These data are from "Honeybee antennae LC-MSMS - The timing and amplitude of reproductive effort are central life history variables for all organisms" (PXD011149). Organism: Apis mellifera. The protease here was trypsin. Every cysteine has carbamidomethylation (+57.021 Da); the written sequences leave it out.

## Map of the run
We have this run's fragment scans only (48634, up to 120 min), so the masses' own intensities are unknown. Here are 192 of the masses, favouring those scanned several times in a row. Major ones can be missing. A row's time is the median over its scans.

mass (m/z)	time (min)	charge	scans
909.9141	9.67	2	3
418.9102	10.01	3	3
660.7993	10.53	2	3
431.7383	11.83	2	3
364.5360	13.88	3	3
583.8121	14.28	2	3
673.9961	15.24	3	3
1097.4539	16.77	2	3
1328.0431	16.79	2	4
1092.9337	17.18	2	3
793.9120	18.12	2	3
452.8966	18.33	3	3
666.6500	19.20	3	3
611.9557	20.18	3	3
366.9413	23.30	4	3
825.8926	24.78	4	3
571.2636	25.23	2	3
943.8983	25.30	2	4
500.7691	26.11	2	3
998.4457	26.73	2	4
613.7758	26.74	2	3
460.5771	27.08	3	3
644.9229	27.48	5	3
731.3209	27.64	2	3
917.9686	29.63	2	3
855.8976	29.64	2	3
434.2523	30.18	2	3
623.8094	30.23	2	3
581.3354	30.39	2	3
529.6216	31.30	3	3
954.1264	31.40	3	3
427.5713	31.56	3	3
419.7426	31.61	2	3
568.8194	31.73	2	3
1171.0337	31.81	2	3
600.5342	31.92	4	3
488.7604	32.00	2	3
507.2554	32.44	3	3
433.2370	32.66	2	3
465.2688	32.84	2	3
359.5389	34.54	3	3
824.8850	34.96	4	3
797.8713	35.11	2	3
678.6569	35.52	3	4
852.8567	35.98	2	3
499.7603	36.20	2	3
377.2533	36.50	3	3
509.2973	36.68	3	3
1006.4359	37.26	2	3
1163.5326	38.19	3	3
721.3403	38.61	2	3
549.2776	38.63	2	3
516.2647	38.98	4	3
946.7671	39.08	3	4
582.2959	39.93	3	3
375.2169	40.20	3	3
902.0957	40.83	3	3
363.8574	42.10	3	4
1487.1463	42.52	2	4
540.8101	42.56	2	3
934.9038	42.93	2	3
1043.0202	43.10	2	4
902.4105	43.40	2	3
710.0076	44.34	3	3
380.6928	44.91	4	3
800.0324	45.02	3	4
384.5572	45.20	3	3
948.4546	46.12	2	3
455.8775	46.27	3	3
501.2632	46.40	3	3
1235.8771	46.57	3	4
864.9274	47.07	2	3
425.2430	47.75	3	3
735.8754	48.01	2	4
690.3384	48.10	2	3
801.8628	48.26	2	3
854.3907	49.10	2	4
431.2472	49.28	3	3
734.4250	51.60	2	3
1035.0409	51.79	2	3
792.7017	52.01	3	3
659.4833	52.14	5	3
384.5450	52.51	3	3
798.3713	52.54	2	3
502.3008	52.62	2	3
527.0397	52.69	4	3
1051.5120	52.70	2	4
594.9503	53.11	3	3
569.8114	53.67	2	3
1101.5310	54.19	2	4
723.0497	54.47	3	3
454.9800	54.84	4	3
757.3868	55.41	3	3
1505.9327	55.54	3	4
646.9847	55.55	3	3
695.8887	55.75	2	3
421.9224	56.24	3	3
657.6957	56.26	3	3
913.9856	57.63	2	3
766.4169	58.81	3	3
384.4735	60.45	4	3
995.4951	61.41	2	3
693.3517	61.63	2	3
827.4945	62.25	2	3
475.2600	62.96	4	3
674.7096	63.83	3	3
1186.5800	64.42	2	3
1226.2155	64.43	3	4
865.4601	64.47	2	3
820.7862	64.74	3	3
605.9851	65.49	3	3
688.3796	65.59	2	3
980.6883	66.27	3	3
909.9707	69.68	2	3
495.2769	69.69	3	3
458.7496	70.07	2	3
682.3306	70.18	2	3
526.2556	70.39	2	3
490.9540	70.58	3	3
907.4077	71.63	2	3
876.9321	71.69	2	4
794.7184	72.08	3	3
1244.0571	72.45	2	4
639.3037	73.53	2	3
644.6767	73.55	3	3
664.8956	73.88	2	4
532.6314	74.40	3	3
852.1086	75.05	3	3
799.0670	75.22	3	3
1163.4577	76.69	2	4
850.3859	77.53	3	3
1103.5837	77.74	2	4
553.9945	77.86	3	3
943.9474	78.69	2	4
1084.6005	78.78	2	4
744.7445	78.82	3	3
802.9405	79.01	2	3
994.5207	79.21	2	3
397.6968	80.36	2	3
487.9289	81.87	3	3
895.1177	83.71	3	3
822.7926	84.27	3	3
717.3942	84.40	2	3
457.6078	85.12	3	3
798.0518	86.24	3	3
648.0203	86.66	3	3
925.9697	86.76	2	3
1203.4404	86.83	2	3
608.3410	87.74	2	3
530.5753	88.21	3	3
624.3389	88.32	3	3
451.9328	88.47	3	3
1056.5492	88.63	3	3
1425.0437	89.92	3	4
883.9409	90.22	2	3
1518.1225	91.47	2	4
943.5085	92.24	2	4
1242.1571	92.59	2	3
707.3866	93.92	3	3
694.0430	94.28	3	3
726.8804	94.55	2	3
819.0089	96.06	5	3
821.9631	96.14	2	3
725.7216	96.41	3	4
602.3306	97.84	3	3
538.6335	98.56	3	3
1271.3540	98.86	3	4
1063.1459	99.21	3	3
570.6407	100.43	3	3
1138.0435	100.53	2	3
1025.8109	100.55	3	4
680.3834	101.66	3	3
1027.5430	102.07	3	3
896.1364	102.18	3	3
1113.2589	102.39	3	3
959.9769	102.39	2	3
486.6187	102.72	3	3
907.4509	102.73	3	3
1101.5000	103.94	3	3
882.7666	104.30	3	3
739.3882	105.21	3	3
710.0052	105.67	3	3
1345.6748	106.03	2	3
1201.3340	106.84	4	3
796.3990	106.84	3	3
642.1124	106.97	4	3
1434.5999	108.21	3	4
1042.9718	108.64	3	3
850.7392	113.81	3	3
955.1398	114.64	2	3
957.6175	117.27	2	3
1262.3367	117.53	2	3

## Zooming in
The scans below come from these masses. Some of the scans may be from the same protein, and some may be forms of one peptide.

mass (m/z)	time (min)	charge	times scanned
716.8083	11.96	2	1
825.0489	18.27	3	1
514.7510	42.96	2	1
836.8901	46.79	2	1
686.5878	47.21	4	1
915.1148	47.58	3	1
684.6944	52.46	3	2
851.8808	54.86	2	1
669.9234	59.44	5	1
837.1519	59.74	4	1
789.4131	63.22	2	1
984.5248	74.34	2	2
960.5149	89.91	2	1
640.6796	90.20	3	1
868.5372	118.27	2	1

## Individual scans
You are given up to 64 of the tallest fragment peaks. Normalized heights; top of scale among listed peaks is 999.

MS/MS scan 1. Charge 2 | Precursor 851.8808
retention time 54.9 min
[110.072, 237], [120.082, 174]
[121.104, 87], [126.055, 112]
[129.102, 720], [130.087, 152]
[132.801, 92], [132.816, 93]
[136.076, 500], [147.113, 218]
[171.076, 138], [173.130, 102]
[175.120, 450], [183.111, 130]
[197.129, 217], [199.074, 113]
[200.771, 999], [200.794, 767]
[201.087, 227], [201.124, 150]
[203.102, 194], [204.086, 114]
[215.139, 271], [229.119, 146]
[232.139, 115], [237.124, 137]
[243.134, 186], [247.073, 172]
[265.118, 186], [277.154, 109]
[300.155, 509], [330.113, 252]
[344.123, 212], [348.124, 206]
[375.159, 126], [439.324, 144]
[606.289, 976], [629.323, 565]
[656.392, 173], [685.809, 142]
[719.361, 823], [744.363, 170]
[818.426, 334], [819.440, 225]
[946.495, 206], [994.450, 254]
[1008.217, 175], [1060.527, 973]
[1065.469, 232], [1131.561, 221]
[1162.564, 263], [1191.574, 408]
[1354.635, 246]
Best hit: no reliable match
Seems to contain ions of: DMTYMNQVISESQR, charge 2, m/z 851.38; its peaks: y1 175.120, b2 247.073, b3 348.124, y5 606.289, y8 946.495, y10 1191.574, y11 1354.635

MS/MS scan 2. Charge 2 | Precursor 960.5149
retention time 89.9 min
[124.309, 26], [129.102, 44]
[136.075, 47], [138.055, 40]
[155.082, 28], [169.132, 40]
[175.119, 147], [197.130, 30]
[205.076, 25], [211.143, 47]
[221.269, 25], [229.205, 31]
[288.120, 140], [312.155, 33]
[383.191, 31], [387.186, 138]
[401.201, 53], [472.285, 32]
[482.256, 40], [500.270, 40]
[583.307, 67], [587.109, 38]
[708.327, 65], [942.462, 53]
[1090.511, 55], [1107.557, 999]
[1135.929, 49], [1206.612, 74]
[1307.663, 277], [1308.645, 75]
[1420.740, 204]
Best hit: ISEAVITVPGFFNQIER
Certainty: fairly confident, 90%
Could also be: none close
Ion assignments:
155.082  internal PG
169.132  internal VP-CO
175.119  y1
197.130  internal VP
288.120  internal SEA
312.155  b3-H2O
383.191  b4-H2O
387.186  internal SEAV
401.201  b4
482.256  b5-H2O
500.270  b5
1090.511  y9-NH3
1107.557  y9
1206.612  y10
1307.663  y11
1420.740  y12

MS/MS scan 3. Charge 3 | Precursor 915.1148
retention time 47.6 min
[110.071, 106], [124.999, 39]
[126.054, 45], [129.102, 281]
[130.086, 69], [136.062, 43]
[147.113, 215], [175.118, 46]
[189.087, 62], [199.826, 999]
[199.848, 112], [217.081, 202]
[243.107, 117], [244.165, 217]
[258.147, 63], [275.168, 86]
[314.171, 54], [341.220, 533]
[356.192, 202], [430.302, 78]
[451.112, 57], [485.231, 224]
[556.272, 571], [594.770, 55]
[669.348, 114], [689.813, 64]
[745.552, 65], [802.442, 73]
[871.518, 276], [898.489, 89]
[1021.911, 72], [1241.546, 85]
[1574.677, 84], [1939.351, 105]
Best hit: SEEPLKEDIKPVHEESEYSELQK
Certainty: fairly confident, 90%
Could also be: none close
Ion assignments:
110.071  H immonium
129.102  y1-H2O
130.086  y1-NH3
147.113  y1
189.087  a2
217.081  b2
258.147  y2-NH3
275.168  y2
556.272  b5
689.813  y11++
1241.546  y10

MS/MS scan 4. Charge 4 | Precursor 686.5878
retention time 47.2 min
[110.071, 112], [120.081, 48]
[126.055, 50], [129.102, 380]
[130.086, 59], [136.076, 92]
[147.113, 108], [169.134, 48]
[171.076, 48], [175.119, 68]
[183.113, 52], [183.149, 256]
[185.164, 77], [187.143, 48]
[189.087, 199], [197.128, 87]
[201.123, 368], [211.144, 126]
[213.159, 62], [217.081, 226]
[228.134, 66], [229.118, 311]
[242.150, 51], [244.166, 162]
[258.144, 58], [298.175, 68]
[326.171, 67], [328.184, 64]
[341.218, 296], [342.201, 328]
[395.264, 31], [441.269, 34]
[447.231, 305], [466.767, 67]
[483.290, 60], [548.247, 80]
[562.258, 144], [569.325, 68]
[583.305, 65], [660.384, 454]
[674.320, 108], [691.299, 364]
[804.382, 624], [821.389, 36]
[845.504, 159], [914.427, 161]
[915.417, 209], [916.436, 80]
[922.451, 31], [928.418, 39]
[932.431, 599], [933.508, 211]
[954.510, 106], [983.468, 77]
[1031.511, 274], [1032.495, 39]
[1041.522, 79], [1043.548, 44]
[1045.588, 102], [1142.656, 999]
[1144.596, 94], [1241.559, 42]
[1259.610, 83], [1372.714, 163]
Same neutral mass as scan 3, at another charge and at about the same time. Shared peaks include scan 3's b2, y1 and y10.
Best hit: SEEPLKEDIKPVHEESEYSELQK
Certainty: fairly confident, 90%
Could also be: none close
Ion assignments:
110.071  H immonium
129.102  y1-H2O
130.086  y1-NH3
136.076  Y immonium
147.113  y1
189.087  a2
217.081  b2
258.144  y2-NH3
548.247  y9-NH3++
928.418  b8
983.468  y8
1041.522  b9
1241.559  y10

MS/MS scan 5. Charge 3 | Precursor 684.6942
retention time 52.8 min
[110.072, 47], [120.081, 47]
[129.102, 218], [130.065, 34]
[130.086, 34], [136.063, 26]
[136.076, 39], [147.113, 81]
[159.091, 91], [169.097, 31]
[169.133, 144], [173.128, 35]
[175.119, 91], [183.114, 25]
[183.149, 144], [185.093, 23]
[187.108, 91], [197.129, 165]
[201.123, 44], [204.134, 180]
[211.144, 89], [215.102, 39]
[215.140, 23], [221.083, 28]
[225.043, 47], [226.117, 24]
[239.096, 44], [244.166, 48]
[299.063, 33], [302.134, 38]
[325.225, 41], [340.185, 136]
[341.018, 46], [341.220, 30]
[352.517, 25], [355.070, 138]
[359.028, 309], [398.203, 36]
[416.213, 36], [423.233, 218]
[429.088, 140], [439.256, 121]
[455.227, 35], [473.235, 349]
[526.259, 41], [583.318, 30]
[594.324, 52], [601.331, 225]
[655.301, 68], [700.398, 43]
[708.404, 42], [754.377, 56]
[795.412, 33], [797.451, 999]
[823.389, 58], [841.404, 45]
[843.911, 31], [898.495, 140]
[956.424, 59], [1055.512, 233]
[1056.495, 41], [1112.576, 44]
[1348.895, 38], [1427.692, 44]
Best hit: VPIEWESVDVTPVKGPDGK
Certainty: confident, 99%
Could also be: none close
Ion assignments:
129.102  y1-H2O
130.086  y1-NH3
147.113  y1
159.091  W immonium
169.133  a2
173.128  internal VT-CO
183.114  internal VT-H2O
183.149  internal PI-CO
187.108  y2-NH3
197.129  b2
201.123  internal VT
204.134  y2
211.144  internal PI
215.102  internal VD
302.134  y3-NH3
325.225  internal PVK
340.185  internal PIE
398.203  y4-H2O
416.213  y4
439.256  b4
455.227  y5-H2O
473.235  y5
583.318  y6-H2O
594.324  internal PVKGPD
601.331  y6
700.398  y7
754.377  b6
797.451  y8
823.389  b7-H2O
841.404  b7
898.495  y9
1055.512  b9

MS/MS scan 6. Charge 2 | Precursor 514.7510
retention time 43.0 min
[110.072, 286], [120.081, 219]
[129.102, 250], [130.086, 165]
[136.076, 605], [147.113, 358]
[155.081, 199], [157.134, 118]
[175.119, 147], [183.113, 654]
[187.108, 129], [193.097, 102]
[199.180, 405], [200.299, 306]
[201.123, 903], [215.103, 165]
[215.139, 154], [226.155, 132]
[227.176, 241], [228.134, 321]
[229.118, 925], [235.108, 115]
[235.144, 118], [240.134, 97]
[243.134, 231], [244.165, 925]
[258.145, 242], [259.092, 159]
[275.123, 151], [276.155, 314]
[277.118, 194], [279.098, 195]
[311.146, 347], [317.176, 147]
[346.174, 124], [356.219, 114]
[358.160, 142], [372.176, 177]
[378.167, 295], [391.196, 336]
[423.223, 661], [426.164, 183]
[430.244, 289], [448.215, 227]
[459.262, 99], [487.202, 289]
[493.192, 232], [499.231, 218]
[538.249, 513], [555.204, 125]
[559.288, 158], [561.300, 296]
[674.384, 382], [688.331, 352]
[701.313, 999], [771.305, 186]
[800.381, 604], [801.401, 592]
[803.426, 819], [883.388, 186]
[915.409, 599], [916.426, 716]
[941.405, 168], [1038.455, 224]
Best hit: LDVYDFEK
Certainty: confident, 99%
Could also be: none close
Ion assignments:
120.081  F immonium
129.102  y1-H2O
130.086  y1-NH3
136.076  Y immonium
147.113  y1
201.123  a2
229.118  b2
258.145  y2-H2O
276.155  y2
378.167  internal DVY
423.223  y3
426.164  internal YDF
493.192  internal DVYD
538.249  y4
555.204  internal YDFE
701.313  y5
800.381  y6
915.409  y7

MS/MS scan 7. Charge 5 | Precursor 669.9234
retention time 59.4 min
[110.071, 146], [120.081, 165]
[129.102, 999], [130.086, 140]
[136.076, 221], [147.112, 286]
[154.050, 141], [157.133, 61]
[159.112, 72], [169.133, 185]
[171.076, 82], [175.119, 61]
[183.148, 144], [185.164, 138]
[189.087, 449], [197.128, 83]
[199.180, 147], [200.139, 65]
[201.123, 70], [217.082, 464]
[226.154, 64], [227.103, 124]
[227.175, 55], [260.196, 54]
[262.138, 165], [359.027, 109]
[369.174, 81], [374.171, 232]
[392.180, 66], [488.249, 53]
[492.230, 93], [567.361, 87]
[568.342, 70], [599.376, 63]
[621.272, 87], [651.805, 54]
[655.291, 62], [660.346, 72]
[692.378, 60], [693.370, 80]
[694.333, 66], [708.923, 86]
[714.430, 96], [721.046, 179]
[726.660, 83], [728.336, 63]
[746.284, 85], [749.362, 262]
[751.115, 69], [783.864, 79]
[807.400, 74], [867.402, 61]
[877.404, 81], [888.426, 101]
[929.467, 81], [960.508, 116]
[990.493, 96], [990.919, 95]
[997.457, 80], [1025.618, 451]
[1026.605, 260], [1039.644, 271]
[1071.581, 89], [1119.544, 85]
Best hit: SEEPLKEDIKPVHEESEYSELQKETEDK
Certainty: fairly confident, 90%
Could also be: none close
Ion assignments:
110.071  H immonium
129.102  y1-H2O
130.086  y1-NH3
136.076  Y immonium
147.112  y1
189.087  a2
217.082  b2
262.138  y2
492.230  y4
621.272  y5
749.362  y6
807.400  b14-H2O++
877.404  y7
990.493  y8
990.919  y16++
1119.544  y9

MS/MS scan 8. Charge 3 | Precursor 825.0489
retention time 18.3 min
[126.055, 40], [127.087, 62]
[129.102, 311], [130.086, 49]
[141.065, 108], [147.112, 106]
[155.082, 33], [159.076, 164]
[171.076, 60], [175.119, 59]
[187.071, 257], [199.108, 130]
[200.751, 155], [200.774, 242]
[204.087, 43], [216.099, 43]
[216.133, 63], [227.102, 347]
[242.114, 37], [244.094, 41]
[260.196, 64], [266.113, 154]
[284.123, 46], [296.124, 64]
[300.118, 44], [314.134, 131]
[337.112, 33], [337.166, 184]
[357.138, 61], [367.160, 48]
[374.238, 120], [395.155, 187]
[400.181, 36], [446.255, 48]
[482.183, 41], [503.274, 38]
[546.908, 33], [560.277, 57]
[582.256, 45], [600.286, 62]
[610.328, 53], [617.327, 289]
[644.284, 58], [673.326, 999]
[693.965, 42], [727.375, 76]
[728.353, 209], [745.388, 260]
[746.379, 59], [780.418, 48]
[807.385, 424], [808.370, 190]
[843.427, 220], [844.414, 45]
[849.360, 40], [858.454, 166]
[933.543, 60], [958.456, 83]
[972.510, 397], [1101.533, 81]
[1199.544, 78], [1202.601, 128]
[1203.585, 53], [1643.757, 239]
Best hit: EGPESDSKPESQTENLQNENLK
Certainty: confident, 99%
Could also be: none close
Ion assignments:
129.102  y1-H2O
130.086  y1-NH3
147.112  y1
159.076  a2
187.071  b2
260.196  y2
266.113  b3-H2O
284.123  b3
296.124  internal PES-H2O
314.134  internal PES
374.238  y3
395.155  b4-H2O
482.183  b5-H2O
503.274  y4
617.327  y5
644.284  internal PESDSK
727.375  y6-H2O
728.353  y6-NH3
745.388  y6
858.454  y7
972.510  y8
1101.533  y9
1202.601  y10
1643.757  y14

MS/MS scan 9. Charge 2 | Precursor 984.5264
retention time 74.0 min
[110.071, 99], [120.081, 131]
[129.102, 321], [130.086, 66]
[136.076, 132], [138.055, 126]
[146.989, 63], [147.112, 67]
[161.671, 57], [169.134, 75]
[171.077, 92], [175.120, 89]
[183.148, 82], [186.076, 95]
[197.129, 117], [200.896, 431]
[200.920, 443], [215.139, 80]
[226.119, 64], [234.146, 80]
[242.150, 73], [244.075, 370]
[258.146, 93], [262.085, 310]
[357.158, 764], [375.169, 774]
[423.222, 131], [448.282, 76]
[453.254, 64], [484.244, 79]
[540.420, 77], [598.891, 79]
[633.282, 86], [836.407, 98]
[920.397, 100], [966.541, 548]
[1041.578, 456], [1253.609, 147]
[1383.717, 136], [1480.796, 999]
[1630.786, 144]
Best hit: CTLIPGDGIGPEISIAVQK
Certainty: fairly confident, 90%
Could also be: none close
Ion assignments:
129.102  y1-H2O
130.086  y1-NH3
147.112  y1
197.129  internal TL-H2O
215.139  internal TL
244.075  b2-H2O
258.146  y2-NH3
262.085  b2
357.158  b3-H2O
375.169  b3
1480.796  y15

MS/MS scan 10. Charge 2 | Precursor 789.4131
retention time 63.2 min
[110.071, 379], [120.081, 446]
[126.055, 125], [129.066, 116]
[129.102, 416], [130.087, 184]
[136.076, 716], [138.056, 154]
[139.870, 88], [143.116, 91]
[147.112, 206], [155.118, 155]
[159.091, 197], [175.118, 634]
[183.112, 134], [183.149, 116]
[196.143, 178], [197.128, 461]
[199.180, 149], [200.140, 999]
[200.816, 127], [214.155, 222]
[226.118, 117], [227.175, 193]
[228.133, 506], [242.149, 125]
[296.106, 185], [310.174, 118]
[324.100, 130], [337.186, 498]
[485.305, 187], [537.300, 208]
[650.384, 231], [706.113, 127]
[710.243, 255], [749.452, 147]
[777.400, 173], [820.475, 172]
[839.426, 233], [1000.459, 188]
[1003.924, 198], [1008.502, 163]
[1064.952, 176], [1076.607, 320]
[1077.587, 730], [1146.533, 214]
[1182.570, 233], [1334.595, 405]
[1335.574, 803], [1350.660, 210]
Best hit: NINTDEAAVLGAVYK
Certainty: fairly confident, 90%
Could also be: none close
Ion assignments:
129.102  y1-H2O
130.087  y1-NH3
136.076  Y immonium
147.112  y1
200.140  a2
228.133  b2
242.149  internal AAV
310.174  y2
537.300  y5
650.384  y6
749.452  y7

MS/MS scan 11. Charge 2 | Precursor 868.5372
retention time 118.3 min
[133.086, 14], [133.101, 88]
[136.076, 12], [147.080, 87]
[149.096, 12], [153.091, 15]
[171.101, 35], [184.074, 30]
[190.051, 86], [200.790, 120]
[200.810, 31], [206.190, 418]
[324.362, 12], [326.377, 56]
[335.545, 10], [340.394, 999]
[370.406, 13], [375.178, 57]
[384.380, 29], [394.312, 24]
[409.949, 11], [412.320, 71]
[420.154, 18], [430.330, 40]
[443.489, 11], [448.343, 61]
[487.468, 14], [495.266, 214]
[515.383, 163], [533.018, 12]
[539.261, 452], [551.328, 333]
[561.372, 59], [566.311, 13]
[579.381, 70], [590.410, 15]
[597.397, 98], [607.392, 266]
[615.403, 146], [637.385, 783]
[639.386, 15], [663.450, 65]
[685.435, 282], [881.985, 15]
Best hit: QIRLAGIQGLQGVVRK
Certainty: tentative, 50%
Could also be: none close
Ion assignments:
639.386  b6

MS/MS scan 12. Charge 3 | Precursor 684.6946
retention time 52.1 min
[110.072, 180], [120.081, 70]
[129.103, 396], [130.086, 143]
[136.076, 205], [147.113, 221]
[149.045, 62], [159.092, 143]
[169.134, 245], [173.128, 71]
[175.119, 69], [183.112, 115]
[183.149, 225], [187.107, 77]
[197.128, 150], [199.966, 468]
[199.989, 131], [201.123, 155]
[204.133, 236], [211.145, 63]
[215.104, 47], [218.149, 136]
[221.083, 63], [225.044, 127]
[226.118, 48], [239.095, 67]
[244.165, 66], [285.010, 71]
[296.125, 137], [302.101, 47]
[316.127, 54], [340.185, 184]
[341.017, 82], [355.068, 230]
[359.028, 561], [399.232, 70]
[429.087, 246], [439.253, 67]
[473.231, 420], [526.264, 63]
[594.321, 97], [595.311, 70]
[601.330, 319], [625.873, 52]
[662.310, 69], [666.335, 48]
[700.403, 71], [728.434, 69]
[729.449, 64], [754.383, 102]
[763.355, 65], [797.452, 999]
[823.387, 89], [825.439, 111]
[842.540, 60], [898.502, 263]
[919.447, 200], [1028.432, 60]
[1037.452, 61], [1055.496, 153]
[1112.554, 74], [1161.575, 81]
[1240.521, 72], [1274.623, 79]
The same precursor as scan 5. Recurring here: that scan's b9, y1, y2, y5, y6, y7, y8 and y9.
Best hit: VPIEWESVDVTPVKGPDGK
Certainty: confident, 99%
Could also be: none close
Ion assignments:
129.103  y1-H2O
130.086  y1-NH3
147.113  y1
159.092  W immonium
169.134  a2
187.107  y2-NH3
197.128  b2
204.133  y2
340.185  internal PIE
399.232  y8++
439.253  b4
473.231  y5
526.264  internal PIEW
594.321  internal PVKGPD
601.330  y6
700.403  y7
754.383  b6
797.452  y8
823.387  b7-H2O
898.502  y9
1055.496  b9

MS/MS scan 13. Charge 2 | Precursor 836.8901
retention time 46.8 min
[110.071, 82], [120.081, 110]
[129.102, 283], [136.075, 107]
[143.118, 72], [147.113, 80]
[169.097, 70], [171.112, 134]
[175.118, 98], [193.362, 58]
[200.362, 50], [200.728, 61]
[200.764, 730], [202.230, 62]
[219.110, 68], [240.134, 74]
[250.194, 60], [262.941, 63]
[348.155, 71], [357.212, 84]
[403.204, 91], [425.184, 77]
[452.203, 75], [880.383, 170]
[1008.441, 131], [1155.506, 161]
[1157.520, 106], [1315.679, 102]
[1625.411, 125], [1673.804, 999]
Best hit: VAEFAFQYAQDNNR
Certainty: fairly confident, 90%
Could also be: none close
Ion assignments:
120.081  F immonium
136.075  Y immonium
143.118  a2
171.112  b2
175.118  y1
348.155  internal AEF
403.204  y3
880.383  y7
1008.441  y8
1155.506  y9

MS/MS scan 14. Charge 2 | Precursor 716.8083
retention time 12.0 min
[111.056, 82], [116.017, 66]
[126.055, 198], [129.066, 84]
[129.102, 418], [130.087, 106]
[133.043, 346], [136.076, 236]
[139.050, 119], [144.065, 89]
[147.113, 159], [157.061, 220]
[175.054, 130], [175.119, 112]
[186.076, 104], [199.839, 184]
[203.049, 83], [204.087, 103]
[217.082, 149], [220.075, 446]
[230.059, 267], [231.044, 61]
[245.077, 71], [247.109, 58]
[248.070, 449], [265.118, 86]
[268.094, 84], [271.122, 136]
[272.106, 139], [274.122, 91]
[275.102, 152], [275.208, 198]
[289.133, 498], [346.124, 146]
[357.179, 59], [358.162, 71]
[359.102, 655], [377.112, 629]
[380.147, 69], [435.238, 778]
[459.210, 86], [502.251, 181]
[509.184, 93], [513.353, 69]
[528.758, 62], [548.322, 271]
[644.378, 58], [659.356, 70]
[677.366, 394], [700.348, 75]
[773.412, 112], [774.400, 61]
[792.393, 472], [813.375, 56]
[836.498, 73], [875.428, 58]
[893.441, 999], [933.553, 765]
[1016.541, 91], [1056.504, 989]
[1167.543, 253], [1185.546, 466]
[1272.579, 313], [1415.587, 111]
Best hit: CSEYTDEICKK
Certainty: confident, 99%
Could also be: none close
Ion assignments:
129.102  y1-H2O
130.087  y1-NH3
133.043  a1
136.076  Y immonium
147.113  y1
217.082  internal SE
220.075  a2
230.059  b2-H2O
245.077  internal DE
247.109  internal YT-H2O
248.070  b2
265.118  internal YT
274.122  internal IC
275.208  y2
289.133  internal CK
346.124  internal TDE
358.162  internal DEI
359.102  b3-H2O
377.112  b3
380.147  internal SEY
435.238  y3
459.210  internal TDEI
509.184  internal EYTD
528.758  y8++
548.322  y4
659.356  y5-H2O
677.366  y5
792.393  y6
875.428  y7-H2O
893.441  y7
1056.504  y8
1167.543  y9-H2O
1185.546  y9
1272.579  y10

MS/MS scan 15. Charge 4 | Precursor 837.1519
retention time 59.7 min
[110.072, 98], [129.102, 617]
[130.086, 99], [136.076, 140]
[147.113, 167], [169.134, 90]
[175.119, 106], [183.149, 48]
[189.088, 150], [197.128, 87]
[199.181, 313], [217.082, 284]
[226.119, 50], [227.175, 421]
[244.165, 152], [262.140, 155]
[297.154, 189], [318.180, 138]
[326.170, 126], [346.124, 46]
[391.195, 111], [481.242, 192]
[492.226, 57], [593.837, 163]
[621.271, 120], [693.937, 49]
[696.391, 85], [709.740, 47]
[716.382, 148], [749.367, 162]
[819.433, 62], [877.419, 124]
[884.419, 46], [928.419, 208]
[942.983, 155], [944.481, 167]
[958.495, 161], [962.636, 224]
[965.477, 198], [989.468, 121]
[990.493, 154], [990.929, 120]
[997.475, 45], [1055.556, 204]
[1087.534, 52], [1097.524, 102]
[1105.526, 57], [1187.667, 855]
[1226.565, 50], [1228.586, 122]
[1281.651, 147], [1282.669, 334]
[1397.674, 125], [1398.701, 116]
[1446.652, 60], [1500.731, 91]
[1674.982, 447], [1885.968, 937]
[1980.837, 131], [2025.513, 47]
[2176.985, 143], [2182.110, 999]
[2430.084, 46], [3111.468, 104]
Same neutral mass as scan 7, in a different charge state and at about the same time. The peaks in common include that scan's y1, y2, y4, y5, y6, y7, y8 and y16++.
Best hit: SEEPLKEDIKPVHEESEYSELQKETEDK
Certainty: fairly confident, 90%
Could also be: none close
Ion assignments:
110.072  H immonium
129.102  y1-H2O
130.086  y1-NH3
136.076  Y immonium
147.113  y1
189.088  a2
217.082  b2
262.140  y2
346.124  b3
492.226  y4
621.271  y5
696.391  internal PLKEDI
749.367  y6
877.419  y7
928.419  b8
990.493  y8
990.929  y16++
1105.526  b19-NH3++
1226.565  b21-NH3++
1500.731  y25++
1980.837  y16
2176.985  y18
3111.468  y26-H2O

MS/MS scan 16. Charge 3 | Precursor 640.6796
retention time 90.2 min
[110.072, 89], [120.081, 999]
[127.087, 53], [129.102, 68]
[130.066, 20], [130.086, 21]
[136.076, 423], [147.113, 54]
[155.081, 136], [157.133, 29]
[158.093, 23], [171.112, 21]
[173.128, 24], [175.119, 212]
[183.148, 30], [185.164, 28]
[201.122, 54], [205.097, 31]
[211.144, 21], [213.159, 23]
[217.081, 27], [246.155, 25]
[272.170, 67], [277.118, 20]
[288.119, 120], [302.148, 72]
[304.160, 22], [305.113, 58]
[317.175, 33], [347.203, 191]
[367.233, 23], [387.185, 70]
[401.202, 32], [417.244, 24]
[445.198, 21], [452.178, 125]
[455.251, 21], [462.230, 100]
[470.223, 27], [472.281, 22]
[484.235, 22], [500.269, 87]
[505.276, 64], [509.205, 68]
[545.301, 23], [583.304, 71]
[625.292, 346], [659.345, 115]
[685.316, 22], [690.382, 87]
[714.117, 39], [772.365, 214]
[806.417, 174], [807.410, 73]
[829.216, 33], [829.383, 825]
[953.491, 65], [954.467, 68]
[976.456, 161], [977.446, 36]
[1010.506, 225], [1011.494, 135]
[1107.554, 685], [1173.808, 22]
Same neutral mass as scan 2, at another charge and at about the same time. Recurring here: that scan's b4, b5, y1 and y9.
Best hit: ISEAVITVPGFFNQIER
Certainty: confident, 99%
Could also be: none close
Ion assignments:
120.081  F immonium
158.093  y1-NH3
173.128  a2
175.119  y1
201.122  b2
288.119  internal SEA
302.148  internal PGF
304.160  y2
387.185  internal SEAV
401.202  b4
417.244  y3
500.269  b5
545.301  y4
659.345  y5
806.417  y6
953.491  y7
1010.506  y8
1107.554  y9

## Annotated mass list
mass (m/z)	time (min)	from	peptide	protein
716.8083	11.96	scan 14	CSEYTDEICKK	Isocitrate dehydrogenase [NAD] subunit, mitochondrial (A0A7M7GW58)
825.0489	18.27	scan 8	EGPESDSKPESQTENLQNENLK	Hypoxia up-regulated protein 1 (A0A7M7R7W3)
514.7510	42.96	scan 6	LDVYDFEK	Hypoxia up-regulated protein 1 (A0A7M7R7W3)
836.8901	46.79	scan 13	VAEFAFQYAQDNNR	Isocitrate dehydrogenase [NAD] subunit, mitochondrial (A0A7M7GW58)
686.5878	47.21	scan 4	SEEPLKEDIKPVHEESEYSELQK	Hypoxia up-regulated protein 1 (A0A7M7R7W3)
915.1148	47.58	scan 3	SEEPLKEDIKPVHEESEYSELQK	Hypoxia up-regulated protein 1 (A0A7M7R7W3)
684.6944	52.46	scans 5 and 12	VPIEWESVDVTPVKGPDGK	Isocitrate dehydrogenase [NAD] subunit, mitochondrial (A0A7M7GW58)
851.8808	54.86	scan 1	not assigned	-
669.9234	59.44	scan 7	SEEPLKEDIKPVHEESEYSELQKETEDK	Hypoxia up-regulated protein 1 (A0A7M7R7W3)
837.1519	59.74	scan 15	SEEPLKEDIKPVHEESEYSELQKETEDK	Hypoxia up-regulated protein 1 (A0A7M7R7W3)
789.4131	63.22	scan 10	NINTDEAAVLGAVYK	Hypoxia up-regulated protein 1 (A0A7M7R7W3)
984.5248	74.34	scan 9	CTLIPGDGIGPEISIAVQK	Isocitrate dehydrogenase [NAD] subunit, mitochondrial (A0A7M7GW58)
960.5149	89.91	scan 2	ISEAVITVPGFFNQIER	Hypoxia up-regulated protein 1 (A0A7M7R7W3)
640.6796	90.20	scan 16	ISEAVITVPGFFNQIER	Hypoxia up-regulated protein 1 (A0A7M7R7W3)
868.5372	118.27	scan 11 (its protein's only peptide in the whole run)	QIRLAGIQGLQGVVRK (only a guess)	Protein EFR3 homolog cmp44E isoform X1 (A0A7M7H278), if the peptide is right (rests on one peptide)

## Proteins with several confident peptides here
- Scans 2, 3, 4, 6, 7, 8, 10, 15 and 16: 6 peptides of Hypoxia up-regulated protein 1 (LOC551763, A0A7M7R7W3). These scans cover residues 164-180, 403-417, 587-614, 680-687 and 889-910 of its 951 residues.
- Scans 5, 9, 12, 13 and 14: 4 peptides of Isocitrate dehydrogenase [NAD] subunit, mitochondrial (409292, A0A7M7GW58). These scans cover residues 26-44, 51-69, 171-184 and 342-352 of its 358 residues.